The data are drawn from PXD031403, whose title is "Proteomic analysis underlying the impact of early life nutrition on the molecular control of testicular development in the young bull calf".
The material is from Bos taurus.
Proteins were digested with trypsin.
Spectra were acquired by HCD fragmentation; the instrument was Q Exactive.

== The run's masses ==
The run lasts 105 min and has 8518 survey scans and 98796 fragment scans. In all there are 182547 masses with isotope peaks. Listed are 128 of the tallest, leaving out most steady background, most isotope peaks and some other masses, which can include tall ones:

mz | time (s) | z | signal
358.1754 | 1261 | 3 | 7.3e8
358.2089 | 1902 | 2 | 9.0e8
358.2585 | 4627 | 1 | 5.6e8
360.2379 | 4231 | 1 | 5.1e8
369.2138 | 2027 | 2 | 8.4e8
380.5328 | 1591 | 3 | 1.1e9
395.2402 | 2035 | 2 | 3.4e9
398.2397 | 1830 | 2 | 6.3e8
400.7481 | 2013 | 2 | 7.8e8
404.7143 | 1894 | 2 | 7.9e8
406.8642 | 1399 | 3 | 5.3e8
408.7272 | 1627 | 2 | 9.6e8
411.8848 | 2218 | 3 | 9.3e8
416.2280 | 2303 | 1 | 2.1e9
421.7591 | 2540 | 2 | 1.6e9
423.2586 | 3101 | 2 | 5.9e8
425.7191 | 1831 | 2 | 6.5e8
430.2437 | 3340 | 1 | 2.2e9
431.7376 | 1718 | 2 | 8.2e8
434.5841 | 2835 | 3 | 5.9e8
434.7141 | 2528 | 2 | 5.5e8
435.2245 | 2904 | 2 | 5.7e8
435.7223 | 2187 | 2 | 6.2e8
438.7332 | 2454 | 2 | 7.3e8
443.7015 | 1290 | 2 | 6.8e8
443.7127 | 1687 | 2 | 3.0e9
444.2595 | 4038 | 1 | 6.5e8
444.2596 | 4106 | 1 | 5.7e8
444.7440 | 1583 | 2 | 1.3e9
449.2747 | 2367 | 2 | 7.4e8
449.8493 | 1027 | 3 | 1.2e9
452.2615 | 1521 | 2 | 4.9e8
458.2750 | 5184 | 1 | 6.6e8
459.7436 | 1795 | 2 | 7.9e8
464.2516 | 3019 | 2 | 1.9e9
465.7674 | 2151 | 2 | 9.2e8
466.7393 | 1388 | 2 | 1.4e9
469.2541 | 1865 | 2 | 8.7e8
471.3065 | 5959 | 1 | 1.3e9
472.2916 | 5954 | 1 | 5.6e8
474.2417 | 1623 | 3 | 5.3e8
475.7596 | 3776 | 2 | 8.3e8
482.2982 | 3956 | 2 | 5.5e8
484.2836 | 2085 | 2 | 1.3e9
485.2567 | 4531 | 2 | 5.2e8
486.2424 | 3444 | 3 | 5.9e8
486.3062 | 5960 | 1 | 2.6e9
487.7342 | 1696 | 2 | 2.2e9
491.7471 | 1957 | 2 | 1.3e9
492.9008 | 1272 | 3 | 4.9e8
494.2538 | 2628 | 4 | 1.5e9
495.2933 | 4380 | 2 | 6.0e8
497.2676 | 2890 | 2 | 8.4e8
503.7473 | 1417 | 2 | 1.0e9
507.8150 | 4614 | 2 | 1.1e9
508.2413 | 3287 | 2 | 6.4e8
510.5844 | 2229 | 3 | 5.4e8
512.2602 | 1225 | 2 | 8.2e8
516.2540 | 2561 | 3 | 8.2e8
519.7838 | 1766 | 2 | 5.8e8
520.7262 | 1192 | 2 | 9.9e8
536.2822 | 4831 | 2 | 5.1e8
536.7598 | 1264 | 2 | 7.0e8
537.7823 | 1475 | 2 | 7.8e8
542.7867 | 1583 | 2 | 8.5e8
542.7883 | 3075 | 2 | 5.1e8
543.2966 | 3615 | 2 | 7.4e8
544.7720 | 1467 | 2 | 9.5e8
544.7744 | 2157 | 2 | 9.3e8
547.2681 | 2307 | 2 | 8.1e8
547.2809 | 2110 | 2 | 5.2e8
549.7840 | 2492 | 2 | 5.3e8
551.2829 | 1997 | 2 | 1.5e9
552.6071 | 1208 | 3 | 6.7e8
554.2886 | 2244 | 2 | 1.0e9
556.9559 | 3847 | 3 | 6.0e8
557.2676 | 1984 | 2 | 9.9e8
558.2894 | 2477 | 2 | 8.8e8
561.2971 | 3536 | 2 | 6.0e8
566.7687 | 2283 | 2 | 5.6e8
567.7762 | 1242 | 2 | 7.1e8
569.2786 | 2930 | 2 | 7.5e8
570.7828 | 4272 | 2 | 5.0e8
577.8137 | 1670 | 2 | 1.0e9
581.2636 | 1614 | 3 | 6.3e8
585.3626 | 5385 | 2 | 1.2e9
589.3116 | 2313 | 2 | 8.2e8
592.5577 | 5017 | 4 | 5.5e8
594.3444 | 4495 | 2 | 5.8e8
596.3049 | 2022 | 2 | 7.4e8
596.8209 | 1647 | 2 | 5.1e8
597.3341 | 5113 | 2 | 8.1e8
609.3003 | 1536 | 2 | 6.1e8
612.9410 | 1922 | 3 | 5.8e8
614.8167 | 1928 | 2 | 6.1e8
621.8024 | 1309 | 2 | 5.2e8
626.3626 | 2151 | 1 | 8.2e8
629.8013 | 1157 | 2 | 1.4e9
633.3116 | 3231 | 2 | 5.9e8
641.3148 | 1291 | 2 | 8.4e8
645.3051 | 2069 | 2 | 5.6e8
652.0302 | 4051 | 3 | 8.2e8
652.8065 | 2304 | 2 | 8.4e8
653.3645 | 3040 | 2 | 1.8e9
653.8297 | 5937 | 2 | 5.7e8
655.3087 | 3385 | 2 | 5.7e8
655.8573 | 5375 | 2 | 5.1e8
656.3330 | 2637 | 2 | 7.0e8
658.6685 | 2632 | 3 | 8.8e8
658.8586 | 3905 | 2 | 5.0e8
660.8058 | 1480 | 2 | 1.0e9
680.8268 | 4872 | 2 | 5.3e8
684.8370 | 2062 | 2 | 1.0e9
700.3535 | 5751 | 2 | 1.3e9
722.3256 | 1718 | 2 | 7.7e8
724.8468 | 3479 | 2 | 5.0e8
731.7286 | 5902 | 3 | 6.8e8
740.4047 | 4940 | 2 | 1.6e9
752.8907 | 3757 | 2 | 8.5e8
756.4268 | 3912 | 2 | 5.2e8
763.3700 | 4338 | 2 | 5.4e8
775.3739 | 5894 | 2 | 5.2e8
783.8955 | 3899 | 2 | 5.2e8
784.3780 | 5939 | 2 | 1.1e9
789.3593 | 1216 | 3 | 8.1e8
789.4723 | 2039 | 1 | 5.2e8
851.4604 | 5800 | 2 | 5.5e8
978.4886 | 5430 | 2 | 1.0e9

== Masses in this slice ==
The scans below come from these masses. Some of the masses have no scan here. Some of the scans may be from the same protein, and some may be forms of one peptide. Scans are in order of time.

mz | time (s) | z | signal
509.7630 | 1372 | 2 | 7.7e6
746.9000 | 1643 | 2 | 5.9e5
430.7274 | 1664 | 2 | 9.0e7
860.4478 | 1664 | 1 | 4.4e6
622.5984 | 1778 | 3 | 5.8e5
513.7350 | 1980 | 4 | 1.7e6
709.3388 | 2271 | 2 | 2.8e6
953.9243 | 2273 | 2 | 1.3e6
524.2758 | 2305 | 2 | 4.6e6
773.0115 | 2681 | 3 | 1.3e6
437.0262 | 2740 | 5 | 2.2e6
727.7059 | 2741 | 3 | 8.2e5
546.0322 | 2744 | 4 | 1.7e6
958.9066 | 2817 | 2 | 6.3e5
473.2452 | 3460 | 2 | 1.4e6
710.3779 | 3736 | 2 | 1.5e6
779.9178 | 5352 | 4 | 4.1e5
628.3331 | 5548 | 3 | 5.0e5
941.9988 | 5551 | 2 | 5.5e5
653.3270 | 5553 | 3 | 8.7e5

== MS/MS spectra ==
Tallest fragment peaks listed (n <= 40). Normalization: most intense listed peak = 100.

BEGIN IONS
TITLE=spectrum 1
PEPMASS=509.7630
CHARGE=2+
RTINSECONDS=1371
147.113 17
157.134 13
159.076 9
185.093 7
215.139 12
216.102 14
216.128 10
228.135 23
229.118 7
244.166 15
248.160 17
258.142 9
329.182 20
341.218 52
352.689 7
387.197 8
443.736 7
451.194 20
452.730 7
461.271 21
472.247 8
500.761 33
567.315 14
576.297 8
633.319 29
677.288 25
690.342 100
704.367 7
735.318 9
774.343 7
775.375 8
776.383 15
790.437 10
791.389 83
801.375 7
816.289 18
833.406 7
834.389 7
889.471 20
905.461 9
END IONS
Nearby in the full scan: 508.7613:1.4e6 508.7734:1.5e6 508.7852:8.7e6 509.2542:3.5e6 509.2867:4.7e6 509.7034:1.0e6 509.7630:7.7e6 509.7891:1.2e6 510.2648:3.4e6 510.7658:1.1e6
Peak labels: y1 at 147.11 | y2 at 248.16 | y5 at 461.27 | y6 at 576.30 | y7 at 633.32 | y8 at 690.34 | y9 at 791.39 | b3 at 228.14 | b4 at 329.18 | y9-H2O(2+) at 387.20 | y10-H2O(2+) at 443.74 | y11-H2O(2+) at 472.25 | p-H2O(2+) at 500.76 | int TG at 159.08 | int LT at 215.14
Leading candidate: GGLTGGDGGVTK
Est. probability: 0.99

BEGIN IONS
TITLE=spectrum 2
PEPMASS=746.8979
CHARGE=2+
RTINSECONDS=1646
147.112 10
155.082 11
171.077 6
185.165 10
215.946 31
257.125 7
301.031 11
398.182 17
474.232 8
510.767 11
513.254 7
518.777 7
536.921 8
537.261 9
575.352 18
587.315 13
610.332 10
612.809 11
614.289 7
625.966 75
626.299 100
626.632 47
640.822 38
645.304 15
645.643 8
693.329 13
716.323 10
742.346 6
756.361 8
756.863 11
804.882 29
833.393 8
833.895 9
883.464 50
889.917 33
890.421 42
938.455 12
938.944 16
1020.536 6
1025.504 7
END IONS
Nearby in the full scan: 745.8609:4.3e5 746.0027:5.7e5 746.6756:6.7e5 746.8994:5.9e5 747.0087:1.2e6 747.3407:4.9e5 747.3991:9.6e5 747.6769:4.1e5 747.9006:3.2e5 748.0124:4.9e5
Peak labels: y1 at 147.11 | y6 at 587.32 | y9 at 883.46 | y10 at 1020.54 | y10(2+) at 510.77 | y12(2+) at 640.82 | b5 at 610.33 | a2 at 185.17
Leading candidate: VLPYHPAQP[+15.9949]GQAAK
Est. probability: 0.35

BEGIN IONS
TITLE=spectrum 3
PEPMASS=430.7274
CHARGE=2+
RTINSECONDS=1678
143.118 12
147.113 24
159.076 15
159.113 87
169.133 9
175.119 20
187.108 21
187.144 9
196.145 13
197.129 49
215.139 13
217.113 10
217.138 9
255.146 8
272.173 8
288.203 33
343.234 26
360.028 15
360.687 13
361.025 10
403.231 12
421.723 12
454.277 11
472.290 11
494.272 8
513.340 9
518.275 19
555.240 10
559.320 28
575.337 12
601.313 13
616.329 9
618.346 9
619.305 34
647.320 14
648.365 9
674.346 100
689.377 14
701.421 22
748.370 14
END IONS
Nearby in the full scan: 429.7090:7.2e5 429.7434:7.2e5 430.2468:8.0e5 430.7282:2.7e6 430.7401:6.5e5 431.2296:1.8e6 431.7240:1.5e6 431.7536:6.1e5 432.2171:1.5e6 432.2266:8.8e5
Peak labels: y1 at 175.12 | y2 at 272.17 | y4 at 472.29 | y5 at 559.32 | y6 at 674.35 | b2 at 187.11 | y2-NH3 at 255.15 | y4-H2O at 454.28 | a2 at 159.11 | p-H2O(2+) at 421.72
Leading candidate: SVDSSLPR
Est. probability: 0.99

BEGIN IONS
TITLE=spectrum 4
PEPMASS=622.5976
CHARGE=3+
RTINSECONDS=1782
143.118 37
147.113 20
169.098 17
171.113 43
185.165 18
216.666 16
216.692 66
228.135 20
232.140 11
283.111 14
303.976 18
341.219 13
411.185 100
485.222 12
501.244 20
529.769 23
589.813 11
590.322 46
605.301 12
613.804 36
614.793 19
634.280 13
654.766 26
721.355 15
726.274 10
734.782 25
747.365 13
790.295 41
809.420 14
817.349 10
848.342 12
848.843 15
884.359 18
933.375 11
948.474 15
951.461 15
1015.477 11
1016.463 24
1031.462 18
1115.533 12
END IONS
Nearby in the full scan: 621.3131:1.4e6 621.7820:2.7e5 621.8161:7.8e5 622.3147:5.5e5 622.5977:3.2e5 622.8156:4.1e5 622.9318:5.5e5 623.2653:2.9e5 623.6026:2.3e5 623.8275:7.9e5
Peak labels: y3 at 485.22 | y10(2+) at 654.77 | y11(2+) at 734.78 | y13(2+) at 848.34 | b2 at 171.11 | y11-NH3(2+) at 726.27 | y12-NH3(2+) at 790.30 | a2 at 143.12 | y13(2+) M+1 at 848.84
Leading candidate: VAVQC[+57.0215]PSEHEEDM[+15.9949]YR
Est. probability: 0.90

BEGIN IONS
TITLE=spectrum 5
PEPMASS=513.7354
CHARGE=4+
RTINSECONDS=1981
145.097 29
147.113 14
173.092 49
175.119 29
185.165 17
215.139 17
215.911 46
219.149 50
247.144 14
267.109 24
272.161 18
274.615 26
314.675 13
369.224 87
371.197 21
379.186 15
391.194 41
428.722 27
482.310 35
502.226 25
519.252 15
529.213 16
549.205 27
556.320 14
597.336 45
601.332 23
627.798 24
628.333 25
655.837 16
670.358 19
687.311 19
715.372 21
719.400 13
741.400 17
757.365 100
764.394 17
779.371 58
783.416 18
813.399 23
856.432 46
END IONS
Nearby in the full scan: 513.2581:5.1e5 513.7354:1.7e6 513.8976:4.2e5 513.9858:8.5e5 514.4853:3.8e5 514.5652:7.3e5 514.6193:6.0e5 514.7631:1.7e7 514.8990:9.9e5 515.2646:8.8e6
Peak labels: y1 at 175.12 | y3 at 391.19 | y4 at 519.25 | y12(2+) at 687.31 | y4-NH3 at 502.23 | b5-NH3 at 549.21 | b5-H2O(2+) at 274.62 | b12-NH3(2+) at 627.80
Leading candidate: QEGHNLGLLHGDM[+15.9949]DQSER
Est. probability: 0.60

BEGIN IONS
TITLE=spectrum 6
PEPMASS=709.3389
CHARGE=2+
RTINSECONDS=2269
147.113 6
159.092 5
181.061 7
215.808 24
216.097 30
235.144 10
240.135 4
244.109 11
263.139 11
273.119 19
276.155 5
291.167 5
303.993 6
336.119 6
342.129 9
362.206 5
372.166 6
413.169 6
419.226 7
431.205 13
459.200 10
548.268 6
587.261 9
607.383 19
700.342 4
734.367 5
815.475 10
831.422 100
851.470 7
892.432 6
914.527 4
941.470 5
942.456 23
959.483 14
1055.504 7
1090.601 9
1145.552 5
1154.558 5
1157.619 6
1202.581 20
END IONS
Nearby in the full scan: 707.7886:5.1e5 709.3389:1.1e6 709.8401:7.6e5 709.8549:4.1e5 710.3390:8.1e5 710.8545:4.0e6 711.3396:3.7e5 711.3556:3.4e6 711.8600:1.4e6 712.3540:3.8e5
Peak labels: y1 at 147.11 | y3 at 291.17 | y4 at 362.21 | y5 at 419.23 | y6 at 548.27 | y8 at 734.37 | y9 at 831.42 | y10 at 959.48 | y11 at 1145.55 | y12 at 1202.58 | b2 at 216.10 | b3 at 273.12 | b4 at 459.20 | b5 at 587.26 | y10-H2O at 941.47 | y10-NH3 at 942.46 | a4 at 431.21 | p-H2O(2+) at 700.34 | int GW at 244.11 | int QGW at 372.17 | imm(W) at 159.09
Leading candidate: SQGWQPSVEGAGSK
Est. probability: 0.99

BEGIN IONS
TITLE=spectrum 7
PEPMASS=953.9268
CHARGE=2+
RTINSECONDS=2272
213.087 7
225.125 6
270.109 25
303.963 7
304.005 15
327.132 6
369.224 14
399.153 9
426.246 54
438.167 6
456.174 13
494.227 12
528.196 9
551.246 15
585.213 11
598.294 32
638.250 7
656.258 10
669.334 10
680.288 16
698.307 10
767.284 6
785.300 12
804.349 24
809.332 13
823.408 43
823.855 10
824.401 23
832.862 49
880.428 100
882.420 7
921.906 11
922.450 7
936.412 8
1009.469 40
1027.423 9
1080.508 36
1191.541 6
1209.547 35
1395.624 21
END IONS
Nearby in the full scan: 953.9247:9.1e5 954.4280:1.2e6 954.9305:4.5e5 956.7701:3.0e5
Peak labels: y3 at 369.22 | y4 at 426.25 | y6 at 598.29 | y7 at 669.33 | y9 at 823.41 | y10 at 880.43 | y11 at 1009.47 | y12 at 1080.51 | y13 at 1209.55 | y15 at 1395.62 | y17(2+) at 804.35 | y18(2+) at 832.86 | b7 at 698.31 | b10 at 1027.42 | y13-H2O at 1191.54 | y18-H2O(2+) at 823.86 | b2-H2O at 225.13 | b5-H2O at 494.23 | b6-H2O at 551.25 | b7-H2O at 680.29 | b8-H2O at 809.33 | int PD at 213.09 | int GPD at 270.11 | int GPDG at 327.13 | int PDGE at 399.15 | int PDGEE at 528.20
Leading candidate: ELGPDGEEAEGPGAGDGPPR
Est. probability: 0.99

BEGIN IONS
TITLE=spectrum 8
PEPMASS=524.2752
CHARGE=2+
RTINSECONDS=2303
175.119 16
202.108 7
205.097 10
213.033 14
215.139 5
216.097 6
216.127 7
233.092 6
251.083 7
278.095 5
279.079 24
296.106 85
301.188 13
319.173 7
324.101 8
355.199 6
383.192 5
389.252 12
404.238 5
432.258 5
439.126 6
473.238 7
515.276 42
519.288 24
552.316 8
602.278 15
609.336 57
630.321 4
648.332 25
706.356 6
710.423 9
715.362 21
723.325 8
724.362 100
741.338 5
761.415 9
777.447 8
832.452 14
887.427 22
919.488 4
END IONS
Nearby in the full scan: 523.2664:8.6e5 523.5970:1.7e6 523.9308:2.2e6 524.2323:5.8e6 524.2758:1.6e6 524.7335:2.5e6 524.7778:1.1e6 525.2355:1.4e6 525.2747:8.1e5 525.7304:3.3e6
Peak labels: y1 at 175.12 | y3 at 319.17 | y4 at 432.26 | y5 at 519.29 | y6 at 648.33 | y7 at 761.42 | y8 at 832.45 | y9 at 919.49 | b2 at 216.10 | y6-H2O at 630.32 | b4-NH3 at 383.19
Leading candidate: QSALESLGSR
Est. probability: 0.99
Further peaks fit a co-eluting peptide: C[+57.0215]YDGYTLR (2+, m/z 524.23): b2 at 324.10 | y3 at 389.25 | b3 at 439.13 | y4 at 552.32 | y5 at 609.34 | y6 at 724.36 | y7 at 887.43

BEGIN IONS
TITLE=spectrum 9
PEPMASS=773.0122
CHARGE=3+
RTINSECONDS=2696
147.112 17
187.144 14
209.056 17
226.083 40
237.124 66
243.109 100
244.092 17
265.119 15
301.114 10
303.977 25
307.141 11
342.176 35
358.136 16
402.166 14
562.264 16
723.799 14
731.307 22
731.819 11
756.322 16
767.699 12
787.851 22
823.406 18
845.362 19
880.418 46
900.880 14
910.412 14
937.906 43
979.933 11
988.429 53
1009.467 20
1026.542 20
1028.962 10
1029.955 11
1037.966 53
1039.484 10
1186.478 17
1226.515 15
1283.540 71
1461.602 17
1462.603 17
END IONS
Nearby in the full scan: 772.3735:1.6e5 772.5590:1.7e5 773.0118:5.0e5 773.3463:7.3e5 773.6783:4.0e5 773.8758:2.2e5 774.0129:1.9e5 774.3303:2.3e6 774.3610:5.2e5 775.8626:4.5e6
Peak labels: y1 at 147.11 | y2 at 307.14 | y5 at 562.26 | y10 at 1186.48 | y12 at 1461.60 | y12(2+) at 731.31 | y13(2+) at 787.85 | y14(2+) at 845.36 | y16(2+) at 937.91 | y17(2+) at 988.43 | y18(2+) at 1037.97 | b2 at 243.11 | b3 at 342.18 | y7-NH3(2+) at 402.17 | y15-NH3(2+) at 900.88 | y18-H2O(2+) at 1028.96 | b2-NH3 at 226.08 | int QD at 244.09 | int GQD at 301.11 | int QDN at 358.14 | y12 M+1 at 1462.60
Leading candidate: NQVTGQDIFQDNHEEGPTC[+57.0215]K
Est. probability: 0.99

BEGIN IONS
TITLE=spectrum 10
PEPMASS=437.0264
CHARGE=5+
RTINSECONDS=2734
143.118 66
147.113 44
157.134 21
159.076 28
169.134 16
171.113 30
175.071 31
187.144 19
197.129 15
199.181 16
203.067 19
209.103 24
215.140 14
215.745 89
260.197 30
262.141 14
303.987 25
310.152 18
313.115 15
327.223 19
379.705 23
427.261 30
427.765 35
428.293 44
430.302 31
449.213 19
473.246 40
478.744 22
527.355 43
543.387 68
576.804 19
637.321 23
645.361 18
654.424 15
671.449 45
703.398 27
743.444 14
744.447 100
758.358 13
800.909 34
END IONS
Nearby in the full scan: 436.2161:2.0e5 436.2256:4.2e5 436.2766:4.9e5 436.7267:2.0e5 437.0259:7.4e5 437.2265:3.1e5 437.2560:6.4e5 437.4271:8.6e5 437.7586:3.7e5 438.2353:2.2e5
Peak labels: y1 at 147.11 | y7(2+) at 478.74 | y9(2+) at 576.80 | y13(2+) at 800.91 | y16(3+) at 637.32 | b2 at 159.08
Leading candidate: SALTAHPVHDPVHMYQLHK
Est. probability: 0.90

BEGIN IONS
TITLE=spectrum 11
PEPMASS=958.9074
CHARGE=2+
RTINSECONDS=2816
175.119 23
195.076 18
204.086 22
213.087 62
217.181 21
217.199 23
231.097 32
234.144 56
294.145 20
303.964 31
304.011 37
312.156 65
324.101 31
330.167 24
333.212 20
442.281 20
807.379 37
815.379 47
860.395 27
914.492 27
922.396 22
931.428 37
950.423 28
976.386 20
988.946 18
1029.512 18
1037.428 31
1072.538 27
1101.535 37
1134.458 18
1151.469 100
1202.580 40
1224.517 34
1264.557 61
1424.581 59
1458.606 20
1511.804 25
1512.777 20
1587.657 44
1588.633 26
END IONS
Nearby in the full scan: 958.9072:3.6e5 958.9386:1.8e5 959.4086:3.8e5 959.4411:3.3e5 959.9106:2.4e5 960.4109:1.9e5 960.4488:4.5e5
Peak labels: y2 at 234.14 | y3 at 333.21 | y7 at 807.38 | y8 at 922.40 | y9 at 1037.43 | y10 at 1151.47 | y11 at 1264.56 | y12 at 1424.58 | y13 at 1587.66 | b2 at 231.10 | b3 at 330.17 | y10-NH3 at 1134.46 | b2-H2O at 213.09 | b3-H2O at 312.16 | int YC[+57.0215] at 324.10
Leading candidate: ETVYC[+57.0215]LNDDDETEVSK
Est. probability: 0.99

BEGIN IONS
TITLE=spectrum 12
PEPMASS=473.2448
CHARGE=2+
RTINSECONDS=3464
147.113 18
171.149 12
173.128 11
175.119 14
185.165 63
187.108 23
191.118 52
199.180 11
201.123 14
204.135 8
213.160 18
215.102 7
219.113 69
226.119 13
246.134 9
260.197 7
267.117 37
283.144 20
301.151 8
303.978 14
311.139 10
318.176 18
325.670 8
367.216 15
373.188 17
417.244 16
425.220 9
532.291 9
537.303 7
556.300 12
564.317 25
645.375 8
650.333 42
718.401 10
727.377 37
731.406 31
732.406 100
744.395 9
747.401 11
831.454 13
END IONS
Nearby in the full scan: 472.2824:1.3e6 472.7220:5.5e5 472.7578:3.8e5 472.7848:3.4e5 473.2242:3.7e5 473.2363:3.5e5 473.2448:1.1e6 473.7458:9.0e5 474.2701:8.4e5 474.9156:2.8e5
Peak labels: y1 at 147.11 | y2 at 204.14 | y3 at 318.18 | y4 at 417.24 | y5 at 564.32 | y6 at 727.38 | b2 at 219.11 | y2-NH3 at 187.11 | y3-NH3 at 301.15 | a2 at 191.12
Leading candidate: AFYFVNGK
Est. probability: 0.99

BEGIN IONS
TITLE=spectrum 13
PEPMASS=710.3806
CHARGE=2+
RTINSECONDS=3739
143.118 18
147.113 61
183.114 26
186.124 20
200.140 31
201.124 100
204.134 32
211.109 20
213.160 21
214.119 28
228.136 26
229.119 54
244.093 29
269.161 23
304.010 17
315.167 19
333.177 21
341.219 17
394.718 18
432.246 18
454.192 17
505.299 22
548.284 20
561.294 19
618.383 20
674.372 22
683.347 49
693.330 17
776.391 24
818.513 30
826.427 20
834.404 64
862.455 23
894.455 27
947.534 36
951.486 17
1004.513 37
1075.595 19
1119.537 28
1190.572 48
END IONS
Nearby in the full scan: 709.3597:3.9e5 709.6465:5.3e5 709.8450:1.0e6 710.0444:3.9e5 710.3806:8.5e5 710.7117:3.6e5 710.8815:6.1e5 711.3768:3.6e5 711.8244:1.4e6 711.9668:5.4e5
Peak labels: y1 at 147.11 | y2 at 204.13 | y5 at 505.30 | y6 at 618.38 | y8 at 818.51 | y9 at 947.53 | y10 at 1075.60 | b3 at 214.12 | a3 at 186.12
Leading candidate: VGGMQETVLTVTGK
Est. probability: 0.99
Further peaks fit a co-eluting peptide: EVADGLC[+57.0215]LEVEGK (2+, m/z 709.84): b2 at 229.12 | y3 at 333.18 | y4 at 432.25 | y6 at 674.37 | y7 at 834.40 | y9 at 1004.51 | y10 at 1119.54 | y11 at 1190.57

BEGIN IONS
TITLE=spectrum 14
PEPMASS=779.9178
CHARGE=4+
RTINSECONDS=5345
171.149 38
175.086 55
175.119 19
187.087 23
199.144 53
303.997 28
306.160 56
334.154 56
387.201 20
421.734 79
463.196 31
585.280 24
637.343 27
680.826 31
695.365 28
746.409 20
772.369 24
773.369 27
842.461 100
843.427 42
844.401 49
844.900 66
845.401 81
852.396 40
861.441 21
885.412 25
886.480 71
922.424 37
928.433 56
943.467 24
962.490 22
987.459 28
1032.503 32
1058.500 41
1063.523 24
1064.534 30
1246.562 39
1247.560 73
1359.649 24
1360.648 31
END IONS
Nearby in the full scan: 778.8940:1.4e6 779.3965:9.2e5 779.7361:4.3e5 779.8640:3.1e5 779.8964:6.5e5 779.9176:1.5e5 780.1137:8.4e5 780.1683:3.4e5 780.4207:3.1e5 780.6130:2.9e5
Peak labels: y8 at 842.46 | y8(2+) at 421.73 | y17(2+) at 962.49 | b7(2+) at 387.20 | b8 at 886.48
Leading candidate: ALHPQEPLPPIQQHILSM[+15.9949]LDPPTEVTAK
Est. probability: 0.60

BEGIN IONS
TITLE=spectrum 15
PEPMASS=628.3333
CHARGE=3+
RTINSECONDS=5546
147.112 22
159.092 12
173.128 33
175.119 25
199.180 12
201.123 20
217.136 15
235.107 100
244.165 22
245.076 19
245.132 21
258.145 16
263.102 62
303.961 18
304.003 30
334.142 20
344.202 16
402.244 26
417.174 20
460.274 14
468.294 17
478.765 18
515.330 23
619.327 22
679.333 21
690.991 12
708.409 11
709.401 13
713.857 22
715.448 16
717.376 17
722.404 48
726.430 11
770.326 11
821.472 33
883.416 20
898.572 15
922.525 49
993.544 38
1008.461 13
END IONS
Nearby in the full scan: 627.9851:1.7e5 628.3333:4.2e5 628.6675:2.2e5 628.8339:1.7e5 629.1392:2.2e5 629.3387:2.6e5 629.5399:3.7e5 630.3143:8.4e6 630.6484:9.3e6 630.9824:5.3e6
Peak labels: y1 at 147.11 | y6 at 717.38 | y13(2+) at 713.86 | b2 at 245.13 | b3 at 344.20 | b7 at 708.41 | y2-NH3 at 258.15 | a2 at 217.14
Leading candidate: MLVIPPGLSEEEEALQK
Est. probability: 0.90

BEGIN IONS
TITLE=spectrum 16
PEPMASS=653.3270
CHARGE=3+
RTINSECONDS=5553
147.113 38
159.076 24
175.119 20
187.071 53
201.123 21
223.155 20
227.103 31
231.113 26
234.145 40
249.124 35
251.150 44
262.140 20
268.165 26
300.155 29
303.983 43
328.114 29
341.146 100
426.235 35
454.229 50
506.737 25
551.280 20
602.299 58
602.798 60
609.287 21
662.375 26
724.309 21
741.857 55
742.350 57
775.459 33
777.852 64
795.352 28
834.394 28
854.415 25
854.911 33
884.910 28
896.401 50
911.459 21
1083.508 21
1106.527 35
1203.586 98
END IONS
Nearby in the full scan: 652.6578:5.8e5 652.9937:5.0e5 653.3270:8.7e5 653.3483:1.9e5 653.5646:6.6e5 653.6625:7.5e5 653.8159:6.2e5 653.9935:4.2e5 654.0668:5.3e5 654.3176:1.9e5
Peak labels: y1 at 147.11 | y2 at 234.15 | y14(2+) at 854.42 | b2 at 251.15 | b8(2+) at 506.74 | b12(2+) at 741.86 | a2 at 223.16 | y14(2+) M+1 at 854.91
Leading candidate: HLMRPDFDLLEDIESK
Est. probability: 0.90
Further peaks fit a co-eluting peptide: DAIPENLPPLTADFAEDK (3+, m/z 652.66): b2 at 187.07 | y2 at 262.14 | b3 at 300.16 | y5 at 609.29 | y7 at 795.35 | y8 at 896.40 | y11 at 1203.59

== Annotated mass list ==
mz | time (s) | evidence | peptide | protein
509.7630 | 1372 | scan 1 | GGLTGGDGGVTK | SVIL
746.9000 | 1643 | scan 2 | VLPYHPAQP[+15.9949]GQAAK (only a guess) | CHPF, if the peptide is right
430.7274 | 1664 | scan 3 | SVDSSLPR | SVIL
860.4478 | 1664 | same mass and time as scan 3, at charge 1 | SVDSSLPR | SVIL
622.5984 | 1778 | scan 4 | VAVQC[+57.0215]PSEHEEDM[+15.9949]YR | OTULIN
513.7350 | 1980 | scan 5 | QEGHNLGLLHGDM[+15.9949]DQSER (uncertain) | DDX42, if the peptide is right
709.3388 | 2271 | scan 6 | SQGWQPSVEGAGSK | SVIL
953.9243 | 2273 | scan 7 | ELGPDGEEAEGPGAGDGPPR | NELFE
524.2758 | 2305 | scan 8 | QSALESLGSR | CHPF
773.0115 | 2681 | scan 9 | NQVTGQDIFQDNHEEGPTC[+57.0215]K | XRCC5
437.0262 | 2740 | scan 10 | SALTAHPVHDPVHMYQLHK | CHPF
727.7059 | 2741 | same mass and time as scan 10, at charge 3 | SALTAHPVHDPVHMYQLHK | CHPF
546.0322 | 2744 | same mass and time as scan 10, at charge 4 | SALTAHPVHDPVHMYQLHK | CHPF
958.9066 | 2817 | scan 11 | ETVYC[+57.0215]LNDDDETEVSK | XRCC5
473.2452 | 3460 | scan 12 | AFYFVNGK | LIMD1
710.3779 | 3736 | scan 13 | VGGMQETVLTVTGK | SVIL
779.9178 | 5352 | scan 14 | ALHPQEPLPPIQQHILSM[+15.9949]LDPPTEVTAK (uncertain) | XRCC5, if the peptide is right
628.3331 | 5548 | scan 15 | MLVIPPGLSEEEEALQK | NELFE
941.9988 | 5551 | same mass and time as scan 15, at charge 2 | MLVIPPGLSEEEEALQK | NELFE
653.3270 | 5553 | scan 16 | HLMRPDFDLLEDIESK | XRCC5

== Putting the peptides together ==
- Scans 1, 3, 6 and 13: 4 peptides of Supervillin (SVIL, O46385). These scans cover residues 907-920, 933-944, 1261-1274 and 1294-1301 of its 2194 residues.
- Scans 7 and 15: 2 peptides of Negative elongation factor E (NELFE, Q0V898). These scans cover residues 1-17 and 145-164 of its 374 residues.
- Scans 8 and 10: 2 peptides of Hexosyltransferase (CHPF, E1BMM8). These scans cover residues 320-338 and 750-759 of its 775 residues. Scan 2 may belong here too.
- Scans 9, 11 and 16: 3 peptides of X-ray repair cross-complementing protein 5 (XRCC5, A0AAA9T9H6). These scans cover residues 82-97, 292-307 and 547-566 of its 783 residues. Scan 14 may belong here too.